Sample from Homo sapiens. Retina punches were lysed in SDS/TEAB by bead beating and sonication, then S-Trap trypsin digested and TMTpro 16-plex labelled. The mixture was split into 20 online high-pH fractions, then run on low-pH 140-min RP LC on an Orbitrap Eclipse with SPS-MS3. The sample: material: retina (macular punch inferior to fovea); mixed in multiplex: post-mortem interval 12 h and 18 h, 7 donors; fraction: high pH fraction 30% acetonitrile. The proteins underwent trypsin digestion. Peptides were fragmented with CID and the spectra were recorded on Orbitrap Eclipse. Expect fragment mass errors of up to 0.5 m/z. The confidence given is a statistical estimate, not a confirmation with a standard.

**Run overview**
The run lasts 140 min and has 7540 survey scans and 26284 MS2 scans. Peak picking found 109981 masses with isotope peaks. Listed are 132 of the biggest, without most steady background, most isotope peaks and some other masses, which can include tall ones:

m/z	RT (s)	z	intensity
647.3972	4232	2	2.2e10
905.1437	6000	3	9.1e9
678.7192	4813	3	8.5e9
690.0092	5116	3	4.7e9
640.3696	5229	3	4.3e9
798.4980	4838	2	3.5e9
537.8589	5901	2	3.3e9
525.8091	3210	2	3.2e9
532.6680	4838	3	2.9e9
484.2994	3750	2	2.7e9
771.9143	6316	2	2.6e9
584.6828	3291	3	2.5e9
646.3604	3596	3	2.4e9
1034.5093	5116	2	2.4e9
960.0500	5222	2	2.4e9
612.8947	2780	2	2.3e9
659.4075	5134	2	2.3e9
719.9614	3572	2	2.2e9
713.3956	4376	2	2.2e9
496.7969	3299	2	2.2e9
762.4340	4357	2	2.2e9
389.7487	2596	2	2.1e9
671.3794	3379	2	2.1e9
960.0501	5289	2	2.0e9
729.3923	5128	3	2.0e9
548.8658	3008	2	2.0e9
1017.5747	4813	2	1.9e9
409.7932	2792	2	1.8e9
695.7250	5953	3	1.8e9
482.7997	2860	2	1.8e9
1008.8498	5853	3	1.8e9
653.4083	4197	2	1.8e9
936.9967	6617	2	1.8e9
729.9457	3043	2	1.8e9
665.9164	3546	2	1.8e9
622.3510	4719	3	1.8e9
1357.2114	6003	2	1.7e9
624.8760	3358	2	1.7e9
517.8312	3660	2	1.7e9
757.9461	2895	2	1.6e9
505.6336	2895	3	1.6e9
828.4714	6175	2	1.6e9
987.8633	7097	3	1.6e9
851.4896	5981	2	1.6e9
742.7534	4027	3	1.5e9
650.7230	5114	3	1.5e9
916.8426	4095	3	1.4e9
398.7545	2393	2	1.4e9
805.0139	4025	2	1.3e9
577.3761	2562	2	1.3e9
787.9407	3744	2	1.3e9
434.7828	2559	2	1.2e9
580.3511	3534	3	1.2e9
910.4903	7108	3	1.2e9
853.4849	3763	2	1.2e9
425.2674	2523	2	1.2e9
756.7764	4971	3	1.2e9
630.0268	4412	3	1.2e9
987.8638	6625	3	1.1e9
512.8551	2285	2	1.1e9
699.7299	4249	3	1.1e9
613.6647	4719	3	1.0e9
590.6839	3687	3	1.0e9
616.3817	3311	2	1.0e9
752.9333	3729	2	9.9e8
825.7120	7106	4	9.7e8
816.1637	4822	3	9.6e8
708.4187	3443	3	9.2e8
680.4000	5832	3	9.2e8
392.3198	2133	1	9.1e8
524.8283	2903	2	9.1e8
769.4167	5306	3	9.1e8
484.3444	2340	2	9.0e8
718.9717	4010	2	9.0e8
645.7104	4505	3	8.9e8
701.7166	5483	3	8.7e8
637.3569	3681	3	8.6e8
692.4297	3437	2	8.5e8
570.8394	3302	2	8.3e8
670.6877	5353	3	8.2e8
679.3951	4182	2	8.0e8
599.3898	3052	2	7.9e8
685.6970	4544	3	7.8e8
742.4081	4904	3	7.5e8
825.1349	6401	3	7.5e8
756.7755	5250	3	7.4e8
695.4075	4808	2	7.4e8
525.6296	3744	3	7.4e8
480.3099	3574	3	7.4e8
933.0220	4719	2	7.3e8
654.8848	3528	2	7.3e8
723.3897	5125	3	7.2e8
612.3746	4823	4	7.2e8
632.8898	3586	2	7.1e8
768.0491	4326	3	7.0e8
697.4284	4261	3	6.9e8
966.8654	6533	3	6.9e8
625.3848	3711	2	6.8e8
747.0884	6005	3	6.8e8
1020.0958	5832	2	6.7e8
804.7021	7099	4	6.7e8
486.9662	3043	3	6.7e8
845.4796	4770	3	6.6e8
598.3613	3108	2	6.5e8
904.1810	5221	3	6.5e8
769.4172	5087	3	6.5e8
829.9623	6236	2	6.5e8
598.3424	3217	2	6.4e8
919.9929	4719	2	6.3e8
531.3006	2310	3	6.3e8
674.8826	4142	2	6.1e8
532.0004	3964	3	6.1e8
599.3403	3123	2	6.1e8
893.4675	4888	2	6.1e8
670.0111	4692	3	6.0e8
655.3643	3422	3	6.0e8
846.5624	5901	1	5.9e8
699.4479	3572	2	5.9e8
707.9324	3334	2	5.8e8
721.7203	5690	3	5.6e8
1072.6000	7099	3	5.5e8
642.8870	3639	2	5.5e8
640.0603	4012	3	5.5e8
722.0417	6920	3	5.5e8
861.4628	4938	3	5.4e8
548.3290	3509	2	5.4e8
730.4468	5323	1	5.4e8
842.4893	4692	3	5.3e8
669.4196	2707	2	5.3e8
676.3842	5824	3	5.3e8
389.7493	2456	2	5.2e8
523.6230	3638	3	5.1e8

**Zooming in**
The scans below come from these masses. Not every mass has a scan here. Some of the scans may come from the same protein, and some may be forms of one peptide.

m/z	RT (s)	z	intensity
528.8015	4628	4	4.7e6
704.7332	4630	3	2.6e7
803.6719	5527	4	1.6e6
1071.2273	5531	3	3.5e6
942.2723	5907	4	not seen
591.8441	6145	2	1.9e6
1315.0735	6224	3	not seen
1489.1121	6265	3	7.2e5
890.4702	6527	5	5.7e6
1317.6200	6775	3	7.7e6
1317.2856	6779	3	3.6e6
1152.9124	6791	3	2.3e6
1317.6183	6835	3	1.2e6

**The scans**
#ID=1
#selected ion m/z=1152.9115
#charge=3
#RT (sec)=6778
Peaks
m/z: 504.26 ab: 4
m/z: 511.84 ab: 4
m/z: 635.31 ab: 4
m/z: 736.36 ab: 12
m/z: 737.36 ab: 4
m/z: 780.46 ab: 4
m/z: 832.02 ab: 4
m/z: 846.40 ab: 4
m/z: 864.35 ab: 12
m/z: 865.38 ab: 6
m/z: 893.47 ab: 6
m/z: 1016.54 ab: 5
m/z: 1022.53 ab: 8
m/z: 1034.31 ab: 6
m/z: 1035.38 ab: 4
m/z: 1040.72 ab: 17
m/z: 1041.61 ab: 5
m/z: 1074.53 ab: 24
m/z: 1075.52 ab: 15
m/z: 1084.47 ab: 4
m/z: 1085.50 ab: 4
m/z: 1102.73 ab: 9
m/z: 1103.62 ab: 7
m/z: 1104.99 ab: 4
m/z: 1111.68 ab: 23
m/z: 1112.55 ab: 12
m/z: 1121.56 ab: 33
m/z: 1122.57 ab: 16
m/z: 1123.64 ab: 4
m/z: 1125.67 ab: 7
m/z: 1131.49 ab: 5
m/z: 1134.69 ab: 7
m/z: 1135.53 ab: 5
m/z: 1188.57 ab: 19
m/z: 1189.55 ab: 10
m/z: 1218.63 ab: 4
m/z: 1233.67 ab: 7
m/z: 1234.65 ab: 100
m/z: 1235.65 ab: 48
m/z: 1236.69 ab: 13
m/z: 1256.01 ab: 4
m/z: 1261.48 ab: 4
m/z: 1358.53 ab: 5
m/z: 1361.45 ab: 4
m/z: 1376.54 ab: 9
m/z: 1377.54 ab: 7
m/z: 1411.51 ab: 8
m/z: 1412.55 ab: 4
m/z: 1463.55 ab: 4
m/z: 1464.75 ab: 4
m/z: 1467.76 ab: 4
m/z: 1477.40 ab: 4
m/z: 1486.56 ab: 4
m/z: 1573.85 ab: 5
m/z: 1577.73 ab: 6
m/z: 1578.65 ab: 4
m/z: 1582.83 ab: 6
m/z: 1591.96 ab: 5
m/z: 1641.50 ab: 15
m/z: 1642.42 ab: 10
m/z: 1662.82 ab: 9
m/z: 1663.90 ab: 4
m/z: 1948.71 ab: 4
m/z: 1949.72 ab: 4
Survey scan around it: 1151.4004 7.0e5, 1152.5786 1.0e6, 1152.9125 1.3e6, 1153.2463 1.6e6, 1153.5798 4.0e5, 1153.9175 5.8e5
Assignment: [+304.2071]-AFADALEVIPM[+15.9949]ALSENSGMNPIQTMTEVR isolated at M+1 (confidence 0.80) or [+304.2071]-AFADALEVIPM[+15.9949]ALSENSGMN[+0.9840]PIQTMTEVR (confidence 0.05)
Protein: T-complex protein 1 subunit epsilon (CCT5, P48643)
Fragment annotation, taking the likeliest candidate: y4 at 504.26, y5 at 635.31, y6 at 736.36, y7 at 864.35, y9 at 1074.53, y10 at 1188.57, y12 at 1376.54, y13 at 1463.55, y14 at 1577.73, y20^2+ at 1111.68, b6 at 893.47, b7 at 1022.53, b8 at 1121.56, b9 at 1234.65, b13 at 1662.82, b17^2+ at 1040.72, b19^2+ at 1134.69, b27^2+ at 1591.96, b28^2+ at 1641.50, y7-H2O at 846.40, y12-H2O at 1358.53, y20-H2O^2+ at 1102.73, b19-H2O^2+ at 1125.67, b27-H2O^2+ at 1582.83, y6 isotope at 737.36, y7 isotope at 865.38, y9 isotope at 1075.52, b8 isotope at 1122.57, y10 isotope at 1189.55, b9 isotope at 1235.65, y12 isotope at 1377.54, y13 isotope at 1464.75, y14 isotope at 1578.65, b13 isotope at 1663.90

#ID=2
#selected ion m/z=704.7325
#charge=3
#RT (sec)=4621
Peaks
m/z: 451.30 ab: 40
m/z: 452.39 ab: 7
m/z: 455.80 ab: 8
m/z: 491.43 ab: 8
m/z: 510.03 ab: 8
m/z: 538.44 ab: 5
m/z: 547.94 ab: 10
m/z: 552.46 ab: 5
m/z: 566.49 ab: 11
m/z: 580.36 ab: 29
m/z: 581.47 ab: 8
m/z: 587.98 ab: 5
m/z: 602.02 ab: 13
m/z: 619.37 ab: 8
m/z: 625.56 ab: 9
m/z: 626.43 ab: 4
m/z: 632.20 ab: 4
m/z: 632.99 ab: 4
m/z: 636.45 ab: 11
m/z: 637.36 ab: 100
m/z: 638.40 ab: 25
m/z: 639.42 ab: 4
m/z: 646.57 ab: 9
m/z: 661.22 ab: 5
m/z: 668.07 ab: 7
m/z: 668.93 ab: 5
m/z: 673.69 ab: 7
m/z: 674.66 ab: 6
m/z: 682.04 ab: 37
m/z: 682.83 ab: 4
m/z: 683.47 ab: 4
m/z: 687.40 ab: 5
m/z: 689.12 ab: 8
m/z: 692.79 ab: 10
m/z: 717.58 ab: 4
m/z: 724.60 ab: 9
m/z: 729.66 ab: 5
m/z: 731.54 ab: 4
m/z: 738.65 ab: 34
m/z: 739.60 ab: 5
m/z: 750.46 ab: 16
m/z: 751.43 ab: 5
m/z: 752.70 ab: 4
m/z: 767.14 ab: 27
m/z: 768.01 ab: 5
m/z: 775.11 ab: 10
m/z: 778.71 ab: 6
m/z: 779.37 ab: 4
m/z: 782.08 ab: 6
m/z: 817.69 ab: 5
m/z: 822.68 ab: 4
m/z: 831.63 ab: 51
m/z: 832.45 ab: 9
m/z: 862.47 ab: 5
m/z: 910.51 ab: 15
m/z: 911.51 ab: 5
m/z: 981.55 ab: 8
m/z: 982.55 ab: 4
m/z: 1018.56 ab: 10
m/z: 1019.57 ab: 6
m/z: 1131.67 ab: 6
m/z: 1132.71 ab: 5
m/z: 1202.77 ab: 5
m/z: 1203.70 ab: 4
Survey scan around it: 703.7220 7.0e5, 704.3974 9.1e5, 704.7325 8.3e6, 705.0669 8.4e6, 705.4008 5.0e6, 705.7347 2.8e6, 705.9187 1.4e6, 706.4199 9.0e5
Assignment: VAHALAEGLGVIAC[+57.0215]IGEK[+304.2071] (confidence 0.99)
Protein: Triosephosphate isomerase (TPI1, P60174)
Fragment annotation: y1 at 451.30, y2 at 580.36, y3 at 637.36, y4 at 750.46, y5 at 910.51, y5^2+ at 455.80, y6 at 981.55, y6^2+ at 491.43, y7^2+ at 547.94, b9 at 862.47, b11 at 1018.56, b12 at 1131.67, b12^2+ at 566.49, b13 at 1202.77, b13^2+ at 602.02, b14^2+ at 682.04, b15^2+ at 738.65, b16^2+ at 767.14, b17^2+ at 831.63, y3-H2O at 619.37, y1 isotope at 452.39, y2 isotope at 581.47, y3 isotope at 638.40, y4 isotope at 751.43, y5 isotope at 911.51, y6 isotope at 982.55, b11 isotope at 1019.57, b12 isotope at 1132.71, b13 isotope at 1203.70

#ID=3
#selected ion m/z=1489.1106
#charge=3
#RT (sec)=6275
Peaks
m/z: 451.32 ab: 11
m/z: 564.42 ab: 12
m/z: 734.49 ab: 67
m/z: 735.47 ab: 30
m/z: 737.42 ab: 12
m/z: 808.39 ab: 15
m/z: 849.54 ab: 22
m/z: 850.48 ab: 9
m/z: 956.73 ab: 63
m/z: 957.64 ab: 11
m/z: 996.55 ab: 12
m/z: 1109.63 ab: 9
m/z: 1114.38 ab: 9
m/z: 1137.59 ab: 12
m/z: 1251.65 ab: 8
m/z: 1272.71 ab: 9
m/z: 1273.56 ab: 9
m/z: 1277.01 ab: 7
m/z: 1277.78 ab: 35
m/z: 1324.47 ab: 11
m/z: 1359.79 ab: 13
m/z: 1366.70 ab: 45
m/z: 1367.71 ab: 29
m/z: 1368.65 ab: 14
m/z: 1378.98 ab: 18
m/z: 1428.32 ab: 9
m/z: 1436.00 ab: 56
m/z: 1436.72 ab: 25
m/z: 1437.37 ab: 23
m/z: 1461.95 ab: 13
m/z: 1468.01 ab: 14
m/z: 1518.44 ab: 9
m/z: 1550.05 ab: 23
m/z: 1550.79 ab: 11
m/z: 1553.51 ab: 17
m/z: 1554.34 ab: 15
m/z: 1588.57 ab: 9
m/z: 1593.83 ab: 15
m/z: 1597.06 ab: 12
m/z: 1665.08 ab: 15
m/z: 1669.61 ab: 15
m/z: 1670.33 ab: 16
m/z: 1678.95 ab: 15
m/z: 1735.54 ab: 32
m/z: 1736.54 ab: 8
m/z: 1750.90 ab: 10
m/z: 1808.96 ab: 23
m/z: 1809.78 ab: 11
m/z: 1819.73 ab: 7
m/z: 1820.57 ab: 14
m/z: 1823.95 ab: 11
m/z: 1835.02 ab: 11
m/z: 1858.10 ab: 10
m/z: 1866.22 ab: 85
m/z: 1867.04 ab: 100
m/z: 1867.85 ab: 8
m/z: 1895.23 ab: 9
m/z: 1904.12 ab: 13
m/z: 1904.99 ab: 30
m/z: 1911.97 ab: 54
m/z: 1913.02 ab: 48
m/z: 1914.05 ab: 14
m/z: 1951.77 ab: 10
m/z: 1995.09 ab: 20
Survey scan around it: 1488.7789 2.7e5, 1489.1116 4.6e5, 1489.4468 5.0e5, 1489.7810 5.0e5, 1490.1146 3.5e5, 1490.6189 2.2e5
Assignment: [+304.2071]-GDFLASLENDIK[+304.2071]PAFGTNQEDYASYIM[+15.9949]N[+0.9840]GIIK[+304.2071] isolated at M+1 (confidence 0.90)
Protein: Vesicle-fusing ATPase (NSF, P46459)
Fragment annotation: y1 at 451.32, y2 at 564.42, y4 at 734.49, y5 at 849.54, y6 at 996.55, y7 at 1109.63, y8 at 1272.71, y9 at 1359.79, y11 at 1593.83, y20^2+ at 1277.01, y22^2+ at 1550.05, b4 at 737.42, b5 at 808.39, b8 at 1137.59, b9 at 1251.65, b10 at 1366.70, b12 at 1911.97, b12^2+ at 956.73, b15^2+ at 1114.38, b20^2+ at 1378.98, b21^2+ at 1436.00, b23^2+ at 1553.51, b24^2+ at 1597.06, b28^2+ at 1866.22, y4 isotope at 735.47, y5 isotope at 850.48, b10 isotope at 1367.71, b12 isotope at 1913.02

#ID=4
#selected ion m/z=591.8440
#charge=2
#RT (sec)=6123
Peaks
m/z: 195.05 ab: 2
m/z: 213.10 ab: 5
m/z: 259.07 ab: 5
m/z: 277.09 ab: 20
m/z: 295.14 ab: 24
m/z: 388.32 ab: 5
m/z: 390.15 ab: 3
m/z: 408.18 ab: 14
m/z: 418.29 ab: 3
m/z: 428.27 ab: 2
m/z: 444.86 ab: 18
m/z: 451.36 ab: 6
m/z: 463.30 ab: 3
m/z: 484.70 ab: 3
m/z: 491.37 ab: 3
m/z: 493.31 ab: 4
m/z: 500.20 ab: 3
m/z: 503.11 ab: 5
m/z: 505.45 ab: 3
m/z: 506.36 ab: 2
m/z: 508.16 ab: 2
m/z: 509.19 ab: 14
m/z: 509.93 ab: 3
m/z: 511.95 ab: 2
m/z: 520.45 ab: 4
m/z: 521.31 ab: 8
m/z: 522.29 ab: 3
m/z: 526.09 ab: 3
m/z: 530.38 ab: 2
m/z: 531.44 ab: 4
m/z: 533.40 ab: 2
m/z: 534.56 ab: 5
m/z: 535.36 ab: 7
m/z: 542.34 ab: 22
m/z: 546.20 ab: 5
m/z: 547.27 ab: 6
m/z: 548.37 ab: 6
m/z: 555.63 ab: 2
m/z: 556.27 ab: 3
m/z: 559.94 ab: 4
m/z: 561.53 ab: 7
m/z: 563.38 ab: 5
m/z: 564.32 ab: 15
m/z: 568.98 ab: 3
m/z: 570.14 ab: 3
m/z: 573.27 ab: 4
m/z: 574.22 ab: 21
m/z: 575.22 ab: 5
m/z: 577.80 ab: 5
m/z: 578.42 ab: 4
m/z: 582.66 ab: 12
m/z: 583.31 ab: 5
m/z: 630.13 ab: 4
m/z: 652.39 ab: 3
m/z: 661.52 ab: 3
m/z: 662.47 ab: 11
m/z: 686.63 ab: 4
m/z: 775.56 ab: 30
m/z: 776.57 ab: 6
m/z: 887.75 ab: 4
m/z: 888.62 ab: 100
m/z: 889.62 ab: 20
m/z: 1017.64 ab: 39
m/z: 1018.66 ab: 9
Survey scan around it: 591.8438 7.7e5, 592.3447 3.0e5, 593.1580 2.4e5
Assignment: [+304.2071]-LLMLIEM[+15.9949] (confidence 0.99)
Protein: Vesicle-fusing ATPase (NSF, P46459)
Fragment annotation: y2 at 295.14, y3 at 408.18, y4 at 521.31, y5 at 652.39, b1 at 418.29, b2 at 531.44, b3 at 662.47, b4 at 775.56, b5 at 888.62, b6 at 1017.64, y2-H2O at 277.09, prec-H2O^2+ at 582.66, y4 isotope at 522.29, b4 isotope at 776.57, b5 isotope at 889.62, b6 isotope at 1018.66

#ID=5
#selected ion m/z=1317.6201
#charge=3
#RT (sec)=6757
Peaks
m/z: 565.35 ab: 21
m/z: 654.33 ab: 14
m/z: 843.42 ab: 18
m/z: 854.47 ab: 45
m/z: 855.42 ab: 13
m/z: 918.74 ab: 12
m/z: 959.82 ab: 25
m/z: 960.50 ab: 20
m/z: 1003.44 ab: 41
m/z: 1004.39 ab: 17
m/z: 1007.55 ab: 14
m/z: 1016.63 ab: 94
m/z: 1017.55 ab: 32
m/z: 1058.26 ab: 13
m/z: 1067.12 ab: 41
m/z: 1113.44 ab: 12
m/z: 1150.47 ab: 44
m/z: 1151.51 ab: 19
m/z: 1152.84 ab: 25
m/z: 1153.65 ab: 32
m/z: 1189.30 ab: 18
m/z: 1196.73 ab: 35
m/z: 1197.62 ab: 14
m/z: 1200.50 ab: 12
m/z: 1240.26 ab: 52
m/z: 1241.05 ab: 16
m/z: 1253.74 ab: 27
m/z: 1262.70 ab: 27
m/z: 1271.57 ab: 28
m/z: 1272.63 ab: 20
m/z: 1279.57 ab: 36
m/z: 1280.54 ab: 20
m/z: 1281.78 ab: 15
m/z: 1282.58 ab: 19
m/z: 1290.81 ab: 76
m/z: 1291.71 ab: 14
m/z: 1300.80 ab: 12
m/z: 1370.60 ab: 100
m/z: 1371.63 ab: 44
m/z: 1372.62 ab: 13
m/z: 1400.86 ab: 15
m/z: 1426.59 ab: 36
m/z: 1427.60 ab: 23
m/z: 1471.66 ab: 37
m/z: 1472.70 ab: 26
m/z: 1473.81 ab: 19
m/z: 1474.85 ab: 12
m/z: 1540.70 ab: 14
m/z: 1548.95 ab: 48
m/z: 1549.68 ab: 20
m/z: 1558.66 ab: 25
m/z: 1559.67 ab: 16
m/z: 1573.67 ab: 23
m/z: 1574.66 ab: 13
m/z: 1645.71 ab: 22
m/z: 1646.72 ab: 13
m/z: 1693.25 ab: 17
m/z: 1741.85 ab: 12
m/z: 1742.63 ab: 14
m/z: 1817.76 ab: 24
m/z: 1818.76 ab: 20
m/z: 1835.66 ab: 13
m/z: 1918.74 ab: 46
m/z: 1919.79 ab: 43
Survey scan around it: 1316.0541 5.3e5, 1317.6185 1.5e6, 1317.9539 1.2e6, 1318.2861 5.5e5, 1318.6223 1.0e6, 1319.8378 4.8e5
Assignment: [+304.2071]-YWTVGSDSAVTSSGDTPVDFFFEFC[+57.0215]DYNK[+304.2071] isolated at M+1 (confidence 0.90)
Protein: Fascin (FSCN1, Q16658)
Fragment annotation: y2 at 565.35, y4 at 843.42, y5 at 1003.44, y6 at 1150.47, y7 at 1279.57, y8 at 1426.59, y9 at 1573.67, y11 at 1835.66, y13^2+ at 1016.63, y14^2+ at 1067.12, y16^2+ at 1152.84, y17^2+ at 1196.73, y18^2+ at 1240.26, y19^2+ at 1290.81, y25^2+ at 1548.95, y28^2+ at 1741.85, b2 at 654.33, b4 at 854.47, b7 at 1113.44, b8 at 1200.50, b9 at 1271.57, b10 at 1370.60, b11 at 1471.66, b12 at 1558.66, b13 at 1645.71, b15 at 1817.76, b16 at 1918.74, b16^2+ at 959.82, b20^2+ at 1189.30, b21^2+ at 1262.70, b23^2+ at 1400.86, b27^2+ at 1693.25, b12-H2O at 1540.70, b21-H2O^2+ at 1253.74, b18^2+ or y14-H2O^2+ at 1058.26, b4 isotope at 855.42, y5 isotope at 1004.39, y6 isotope at 1151.51, b9 isotope at 1272.63, y7 isotope at 1280.54, b10 isotope at 1371.63, y8 isotope at 1427.60, b11 isotope at 1472.70, b12 isotope at 1559.67, y9 isotope at 1574.66, b13 isotope at 1646.72, b16 isotope at 1919.79

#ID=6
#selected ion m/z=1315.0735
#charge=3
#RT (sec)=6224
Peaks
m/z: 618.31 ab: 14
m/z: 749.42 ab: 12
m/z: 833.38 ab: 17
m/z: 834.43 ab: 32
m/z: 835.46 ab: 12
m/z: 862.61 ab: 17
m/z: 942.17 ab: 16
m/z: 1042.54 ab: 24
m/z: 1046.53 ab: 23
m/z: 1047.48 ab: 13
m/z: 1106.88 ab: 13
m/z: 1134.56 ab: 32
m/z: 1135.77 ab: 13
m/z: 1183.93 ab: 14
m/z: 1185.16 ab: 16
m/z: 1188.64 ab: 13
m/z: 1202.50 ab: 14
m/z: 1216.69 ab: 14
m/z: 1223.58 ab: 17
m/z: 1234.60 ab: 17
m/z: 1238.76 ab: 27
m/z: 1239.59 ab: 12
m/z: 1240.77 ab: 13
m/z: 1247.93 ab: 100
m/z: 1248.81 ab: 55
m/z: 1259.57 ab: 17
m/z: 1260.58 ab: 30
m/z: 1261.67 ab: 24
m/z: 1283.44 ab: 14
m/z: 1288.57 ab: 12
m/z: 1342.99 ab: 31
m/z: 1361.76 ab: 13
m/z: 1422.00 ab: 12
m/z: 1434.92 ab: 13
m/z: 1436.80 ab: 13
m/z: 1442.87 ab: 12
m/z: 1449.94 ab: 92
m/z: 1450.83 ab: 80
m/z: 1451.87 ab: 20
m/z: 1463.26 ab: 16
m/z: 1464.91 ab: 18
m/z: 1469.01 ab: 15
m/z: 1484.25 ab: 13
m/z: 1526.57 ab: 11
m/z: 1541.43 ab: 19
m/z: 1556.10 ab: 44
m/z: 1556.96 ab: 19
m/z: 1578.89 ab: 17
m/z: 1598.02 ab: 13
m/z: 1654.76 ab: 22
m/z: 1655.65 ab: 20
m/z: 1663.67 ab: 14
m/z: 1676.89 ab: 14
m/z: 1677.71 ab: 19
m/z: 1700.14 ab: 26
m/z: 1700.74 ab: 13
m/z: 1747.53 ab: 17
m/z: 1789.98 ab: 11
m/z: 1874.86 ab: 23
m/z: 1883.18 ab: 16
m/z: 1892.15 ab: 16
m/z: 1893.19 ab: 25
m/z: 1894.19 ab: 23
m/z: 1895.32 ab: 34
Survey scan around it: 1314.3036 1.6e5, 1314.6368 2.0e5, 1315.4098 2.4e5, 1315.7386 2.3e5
Assignment: no peptide assigned

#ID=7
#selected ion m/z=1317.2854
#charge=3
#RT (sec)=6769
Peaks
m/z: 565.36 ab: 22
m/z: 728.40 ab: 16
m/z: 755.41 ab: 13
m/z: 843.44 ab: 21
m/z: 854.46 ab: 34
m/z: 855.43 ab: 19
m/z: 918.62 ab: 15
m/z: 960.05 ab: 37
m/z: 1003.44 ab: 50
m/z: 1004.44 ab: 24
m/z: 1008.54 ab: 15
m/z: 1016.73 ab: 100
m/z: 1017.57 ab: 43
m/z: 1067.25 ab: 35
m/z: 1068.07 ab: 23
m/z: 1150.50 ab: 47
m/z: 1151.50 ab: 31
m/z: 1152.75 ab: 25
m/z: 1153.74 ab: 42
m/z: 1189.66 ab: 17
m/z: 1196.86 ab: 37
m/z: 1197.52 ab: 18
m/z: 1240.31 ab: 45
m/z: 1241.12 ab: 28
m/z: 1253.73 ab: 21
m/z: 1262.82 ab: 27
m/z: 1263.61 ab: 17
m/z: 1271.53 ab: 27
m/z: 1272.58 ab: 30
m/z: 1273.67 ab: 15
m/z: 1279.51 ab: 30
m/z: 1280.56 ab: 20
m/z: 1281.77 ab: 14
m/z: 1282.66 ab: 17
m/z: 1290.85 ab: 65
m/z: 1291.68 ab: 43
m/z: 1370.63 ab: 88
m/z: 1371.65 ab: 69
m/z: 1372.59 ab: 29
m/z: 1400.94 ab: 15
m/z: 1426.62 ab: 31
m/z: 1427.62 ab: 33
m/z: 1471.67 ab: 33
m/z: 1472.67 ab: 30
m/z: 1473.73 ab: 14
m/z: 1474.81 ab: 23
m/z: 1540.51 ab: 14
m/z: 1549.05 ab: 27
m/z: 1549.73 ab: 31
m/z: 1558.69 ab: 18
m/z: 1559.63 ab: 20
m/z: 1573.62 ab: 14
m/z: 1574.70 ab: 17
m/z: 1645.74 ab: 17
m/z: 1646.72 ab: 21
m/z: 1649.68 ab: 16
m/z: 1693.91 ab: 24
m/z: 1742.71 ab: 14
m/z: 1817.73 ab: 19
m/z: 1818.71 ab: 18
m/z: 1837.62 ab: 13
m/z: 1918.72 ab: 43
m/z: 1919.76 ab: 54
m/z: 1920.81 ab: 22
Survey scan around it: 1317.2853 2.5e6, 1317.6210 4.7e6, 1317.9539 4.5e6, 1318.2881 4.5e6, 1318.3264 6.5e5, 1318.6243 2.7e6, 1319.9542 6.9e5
Assignment: [+304.2071]-YWTVGSDSAVTSSGDTPVDFFFEFC[+57.0215]DYNK[+304.2071] (confidence 0.99)
Protein: Fascin (FSCN1, Q16658)
Fragment annotation: y2 at 565.36, y3 at 728.40, y4 at 843.44, y5 at 1003.44, y6 at 1150.50, y7 at 1279.51, y8 at 1426.62, y9 at 1573.62, y11^2+ at 918.62, y14^2+ at 1067.25, y17^2+ at 1196.86, y18^2+ at 1240.31, y19^2+ at 1290.85, y25^2+ at 1549.05, b3 at 755.41, b4 at 854.46, b9 at 1271.53, b10 at 1370.63, b11 at 1471.67, b12 at 1558.69, b13 at 1645.74, b16 at 1918.72, b16^2+ at 960.05, b17^2+ at 1008.54, b21^2+ at 1262.82, b23^2+ at 1400.94, b21-H2O^2+ at 1253.73, b15 or y11-H2O at 1817.73, b4 isotope at 855.43, y5 isotope at 1004.44, y6 isotope at 1151.50, y7 isotope at 1280.56, b10 isotope at 1371.65, y8 isotope at 1427.62, b11 isotope at 1472.67, b12 isotope at 1559.63, y9 isotope at 1574.70, b13 isotope at 1646.72, b16 isotope at 1919.76

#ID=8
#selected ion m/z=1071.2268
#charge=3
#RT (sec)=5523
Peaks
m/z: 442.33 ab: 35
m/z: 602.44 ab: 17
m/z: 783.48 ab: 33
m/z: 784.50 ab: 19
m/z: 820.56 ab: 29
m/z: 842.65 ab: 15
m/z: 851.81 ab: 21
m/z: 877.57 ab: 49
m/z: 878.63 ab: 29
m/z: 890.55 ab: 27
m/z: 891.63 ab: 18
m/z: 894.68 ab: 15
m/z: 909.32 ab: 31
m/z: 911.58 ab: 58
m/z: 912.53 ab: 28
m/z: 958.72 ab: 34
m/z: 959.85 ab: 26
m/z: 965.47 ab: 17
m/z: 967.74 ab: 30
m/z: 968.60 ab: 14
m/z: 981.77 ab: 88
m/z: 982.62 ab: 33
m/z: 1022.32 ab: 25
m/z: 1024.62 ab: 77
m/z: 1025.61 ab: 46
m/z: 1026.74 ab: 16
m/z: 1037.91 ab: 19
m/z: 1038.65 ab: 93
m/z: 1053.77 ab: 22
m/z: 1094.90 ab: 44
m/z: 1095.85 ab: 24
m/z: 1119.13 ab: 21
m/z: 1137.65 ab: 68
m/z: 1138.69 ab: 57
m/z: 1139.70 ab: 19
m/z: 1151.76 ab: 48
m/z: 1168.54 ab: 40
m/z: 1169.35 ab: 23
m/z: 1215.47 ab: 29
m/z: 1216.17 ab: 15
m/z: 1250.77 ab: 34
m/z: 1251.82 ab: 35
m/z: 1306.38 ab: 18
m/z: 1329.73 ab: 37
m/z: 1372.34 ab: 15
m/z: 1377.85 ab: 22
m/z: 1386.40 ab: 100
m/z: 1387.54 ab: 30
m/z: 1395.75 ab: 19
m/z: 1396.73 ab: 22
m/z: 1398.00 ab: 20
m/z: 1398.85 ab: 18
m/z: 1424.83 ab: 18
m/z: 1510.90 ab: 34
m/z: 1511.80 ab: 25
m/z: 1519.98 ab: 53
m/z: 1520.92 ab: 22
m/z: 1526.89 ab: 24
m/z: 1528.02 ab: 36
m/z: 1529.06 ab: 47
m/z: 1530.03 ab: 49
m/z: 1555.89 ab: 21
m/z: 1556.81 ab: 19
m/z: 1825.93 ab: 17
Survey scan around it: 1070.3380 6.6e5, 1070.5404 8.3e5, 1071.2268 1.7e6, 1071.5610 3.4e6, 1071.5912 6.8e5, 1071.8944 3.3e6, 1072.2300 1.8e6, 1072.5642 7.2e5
Assignment: [+304.2071]-LAIC[+57.0215]QWGFDDEANHLLLQNNLPAVR (confidence 0.99)
Protein: T-complex protein 1 subunit epsilon (CCT5, P48643)
Fragment annotation: y4 at 442.33, y7 at 783.48, y8 at 911.58, y9 at 1024.62, y10 at 1137.65, y11 at 1250.77, y15^2+ at 851.81, y16^2+ at 909.32, y24^2+ at 1398.00, b3 at 602.44, b5 at 890.55, b9 at 1395.75, b11^2+ at 820.56, b14^2+ at 981.77, b15^2+ at 1037.91, b16^2+ at 1094.90, b18^2+ at 1215.47, y14-NH3 at 1555.89, y15-H2O^2+ at 842.65, y7 isotope at 784.50, b5 isotope at 891.63, y8 isotope at 912.53, y9 isotope at 1025.61, y10 isotope at 1138.69, y14-NH3 isotope at 1556.81

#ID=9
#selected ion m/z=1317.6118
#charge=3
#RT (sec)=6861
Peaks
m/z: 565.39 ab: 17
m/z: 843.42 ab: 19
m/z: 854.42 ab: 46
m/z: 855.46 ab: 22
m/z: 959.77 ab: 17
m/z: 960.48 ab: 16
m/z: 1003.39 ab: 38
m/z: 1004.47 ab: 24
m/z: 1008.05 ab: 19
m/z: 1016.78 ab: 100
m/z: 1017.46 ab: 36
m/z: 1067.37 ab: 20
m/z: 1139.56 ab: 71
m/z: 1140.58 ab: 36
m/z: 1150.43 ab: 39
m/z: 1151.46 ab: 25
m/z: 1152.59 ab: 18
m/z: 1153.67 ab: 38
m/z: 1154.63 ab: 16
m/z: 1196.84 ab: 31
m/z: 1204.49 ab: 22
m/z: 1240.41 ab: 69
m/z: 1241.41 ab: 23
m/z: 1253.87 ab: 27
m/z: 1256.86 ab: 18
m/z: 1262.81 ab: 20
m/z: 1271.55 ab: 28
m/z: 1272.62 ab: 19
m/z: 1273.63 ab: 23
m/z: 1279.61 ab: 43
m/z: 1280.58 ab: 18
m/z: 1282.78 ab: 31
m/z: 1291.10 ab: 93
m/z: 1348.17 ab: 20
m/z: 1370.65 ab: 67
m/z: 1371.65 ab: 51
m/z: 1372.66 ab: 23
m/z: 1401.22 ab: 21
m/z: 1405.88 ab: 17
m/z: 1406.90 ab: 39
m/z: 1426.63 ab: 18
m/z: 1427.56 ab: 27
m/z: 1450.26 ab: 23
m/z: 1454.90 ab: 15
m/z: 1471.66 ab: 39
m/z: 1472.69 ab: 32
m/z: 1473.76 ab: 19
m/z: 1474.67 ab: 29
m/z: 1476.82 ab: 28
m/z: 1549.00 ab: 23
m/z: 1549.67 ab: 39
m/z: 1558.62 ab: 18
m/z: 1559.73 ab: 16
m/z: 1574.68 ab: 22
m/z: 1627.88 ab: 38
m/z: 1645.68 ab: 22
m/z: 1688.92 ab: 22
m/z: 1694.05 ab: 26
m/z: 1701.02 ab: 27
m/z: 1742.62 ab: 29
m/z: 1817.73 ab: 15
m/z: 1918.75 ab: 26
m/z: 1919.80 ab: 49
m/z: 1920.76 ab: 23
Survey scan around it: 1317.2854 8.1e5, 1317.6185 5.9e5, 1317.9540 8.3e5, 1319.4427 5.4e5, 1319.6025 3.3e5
Assignment: unidentified

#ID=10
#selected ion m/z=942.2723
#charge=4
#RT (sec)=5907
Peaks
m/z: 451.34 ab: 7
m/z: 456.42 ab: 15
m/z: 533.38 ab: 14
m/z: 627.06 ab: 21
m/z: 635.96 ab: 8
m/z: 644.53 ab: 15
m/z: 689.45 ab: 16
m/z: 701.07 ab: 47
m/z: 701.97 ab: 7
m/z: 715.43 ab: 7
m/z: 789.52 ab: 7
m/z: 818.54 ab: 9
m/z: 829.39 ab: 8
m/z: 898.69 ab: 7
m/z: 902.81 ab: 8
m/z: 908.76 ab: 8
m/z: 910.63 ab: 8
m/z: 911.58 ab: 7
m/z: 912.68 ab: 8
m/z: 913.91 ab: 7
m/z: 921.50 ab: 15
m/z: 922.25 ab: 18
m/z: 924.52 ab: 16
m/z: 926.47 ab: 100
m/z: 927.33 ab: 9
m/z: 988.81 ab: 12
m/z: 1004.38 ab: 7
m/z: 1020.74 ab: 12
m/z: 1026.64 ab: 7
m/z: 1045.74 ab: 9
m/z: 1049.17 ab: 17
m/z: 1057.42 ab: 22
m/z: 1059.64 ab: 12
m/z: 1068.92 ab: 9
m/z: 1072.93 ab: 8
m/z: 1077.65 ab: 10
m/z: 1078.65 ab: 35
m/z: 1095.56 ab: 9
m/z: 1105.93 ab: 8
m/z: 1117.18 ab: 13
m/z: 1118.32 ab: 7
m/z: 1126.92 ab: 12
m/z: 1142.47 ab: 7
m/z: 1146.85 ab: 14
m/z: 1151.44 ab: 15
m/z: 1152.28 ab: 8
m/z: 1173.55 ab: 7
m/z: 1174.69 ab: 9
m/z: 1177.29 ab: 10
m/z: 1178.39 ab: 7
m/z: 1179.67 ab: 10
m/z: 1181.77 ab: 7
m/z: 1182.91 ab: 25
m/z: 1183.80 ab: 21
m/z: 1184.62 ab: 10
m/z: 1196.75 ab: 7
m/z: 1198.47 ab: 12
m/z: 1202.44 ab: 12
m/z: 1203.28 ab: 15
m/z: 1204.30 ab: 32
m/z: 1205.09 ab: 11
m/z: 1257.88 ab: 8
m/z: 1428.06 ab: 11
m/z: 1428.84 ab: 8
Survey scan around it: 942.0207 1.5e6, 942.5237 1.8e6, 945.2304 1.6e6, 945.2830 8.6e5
Assignment: [+304.2071]-IDGVEQLNNILVIGM[+15.9949]TNRPDLIDEALLRPGR isolated at M+1 (confidence 0.50) or [+304.2071]-IDGVEQLNNILVIGM[+15.9949]TN[+0.9840]RPDLIDEALLRPGR (confidence 0.25)
Protein: Vesicle-fusing ATPase (NSF, P46459), if the peptide is right
Fragment annotation, taking the likeliest candidate: y8^2+ at 456.42, y9 at 1026.64, y11^2+ at 627.06, y18^2+ at 1020.74, y20^2+ at 1126.92, y29^3+ at 1078.65, b2 at 533.38, b4 at 689.45, b5 at 818.54, b7 at 1059.64, b8 at 1173.55, b10^2+ at 701.07, b18^2+ at 1151.44, b23^2+ at 1428.06

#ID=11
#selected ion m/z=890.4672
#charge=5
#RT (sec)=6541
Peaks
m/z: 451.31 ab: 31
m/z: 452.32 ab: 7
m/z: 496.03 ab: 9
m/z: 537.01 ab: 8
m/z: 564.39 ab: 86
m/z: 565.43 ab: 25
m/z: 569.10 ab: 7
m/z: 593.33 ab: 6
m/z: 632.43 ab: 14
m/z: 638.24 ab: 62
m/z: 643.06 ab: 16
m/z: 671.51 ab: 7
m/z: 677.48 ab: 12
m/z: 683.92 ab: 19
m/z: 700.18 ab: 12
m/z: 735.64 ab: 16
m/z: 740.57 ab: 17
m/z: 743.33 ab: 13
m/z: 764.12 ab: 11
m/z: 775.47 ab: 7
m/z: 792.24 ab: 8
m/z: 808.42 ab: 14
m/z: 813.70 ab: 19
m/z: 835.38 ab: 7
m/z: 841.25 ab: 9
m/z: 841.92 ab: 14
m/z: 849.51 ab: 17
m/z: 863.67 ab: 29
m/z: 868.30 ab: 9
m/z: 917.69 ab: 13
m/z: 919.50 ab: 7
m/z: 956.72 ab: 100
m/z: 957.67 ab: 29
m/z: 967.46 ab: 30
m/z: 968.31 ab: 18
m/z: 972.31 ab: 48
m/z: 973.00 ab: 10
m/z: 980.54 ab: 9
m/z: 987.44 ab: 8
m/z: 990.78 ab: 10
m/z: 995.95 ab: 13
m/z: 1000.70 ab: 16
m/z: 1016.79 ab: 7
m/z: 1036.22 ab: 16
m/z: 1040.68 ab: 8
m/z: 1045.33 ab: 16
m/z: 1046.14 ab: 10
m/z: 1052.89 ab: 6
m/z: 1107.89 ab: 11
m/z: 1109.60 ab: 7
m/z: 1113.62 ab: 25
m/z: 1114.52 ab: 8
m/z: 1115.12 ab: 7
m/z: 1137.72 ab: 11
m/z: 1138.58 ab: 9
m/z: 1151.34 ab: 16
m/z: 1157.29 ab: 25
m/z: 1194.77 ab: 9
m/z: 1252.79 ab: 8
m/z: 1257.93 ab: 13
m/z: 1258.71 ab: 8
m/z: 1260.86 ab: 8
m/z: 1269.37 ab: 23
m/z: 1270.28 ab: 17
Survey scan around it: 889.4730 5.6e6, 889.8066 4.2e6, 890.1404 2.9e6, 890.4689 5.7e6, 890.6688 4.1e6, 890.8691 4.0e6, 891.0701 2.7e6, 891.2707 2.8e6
Assignment: [+304.2071]-GDFLASLENDIK[+304.2071]PAFGTNQEDYASYIMN[+0.9840]GIIK[+304.2071] (confidence 0.70)
Protein: Vesicle-fusing ATPase (NSF, P46459), if the peptide is right
Fragment annotation: y1 at 451.31, y2 at 564.39, y3 at 677.48, y5 at 849.51, y6 at 980.54, y20^2+ at 1269.37, b5 at 808.42, b8 at 1137.72, b12^2+ at 956.72, b14^2+ at 1040.68, a8 at 1109.60, y1 isotope at 452.32, y2 isotope at 565.43, b8 isotope at 1138.58

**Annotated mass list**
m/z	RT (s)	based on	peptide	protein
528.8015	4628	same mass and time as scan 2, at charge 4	VAHALAEGLGVIAC[+57.0215]IGEK[+304.2071]	TPI1
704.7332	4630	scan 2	VAHALAEGLGVIAC[+57.0215]IGEK[+304.2071]	TPI1
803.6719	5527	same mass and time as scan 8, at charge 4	[+304.2071]-LAIC[+57.0215]QWGFDDEANHLLLQNNLPAVR	CCT5
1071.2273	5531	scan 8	[+304.2071]-LAIC[+57.0215]QWGFDDEANHLLLQNNLPAVR	CCT5
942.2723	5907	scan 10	[+304.2071]-IDGVEQLNNILVIGM[+15.9949]TNRPDLIDEALLRPGR isolated at M+1 (uncertain)	NSF, if the peptide is right
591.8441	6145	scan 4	[+304.2071]-LLMLIEM[+15.9949]	NSF
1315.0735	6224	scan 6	not assigned	-
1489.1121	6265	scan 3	[+304.2071]-GDFLASLENDIK[+304.2071]PAFGTNQEDYASYIM[+15.9949]N[+0.9840]GIIK[+304.2071] isolated at M+1	NSF
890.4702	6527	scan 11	[+304.2071]-GDFLASLENDIK[+304.2071]PAFGTNQEDYASYIMN[+0.9840]GIIK[+304.2071] (uncertain)	NSF, if the peptide is right
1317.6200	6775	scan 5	[+304.2071]-YWTVGSDSAVTSSGDTPVDFFFEFC[+57.0215]DYNK[+304.2071] isolated at M+1	FSCN1
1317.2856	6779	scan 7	[+304.2071]-YWTVGSDSAVTSSGDTPVDFFFEFC[+57.0215]DYNK[+304.2071]	FSCN1
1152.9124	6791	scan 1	[+304.2071]-AFADALEVIPM[+15.9949]ALSENSGMNPIQTMTEVR isolated at M+1 (modification uncertain)	CCT5
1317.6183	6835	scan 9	not assigned	-

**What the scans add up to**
- Scans 1 and 8: 2 peptides of T-complex protein 1 subunit epsilon (CCT5, P48643). These scans cover residues 299-323 and 450-478 of its 541 residues.
- Scans 3 and 4: 2 peptides of Vesicle-fusing ATPase (NSF, P46459). These scans cover residues 478-509 and 710-716 of its 744 residues. Scans 10 and 11 may belong here too.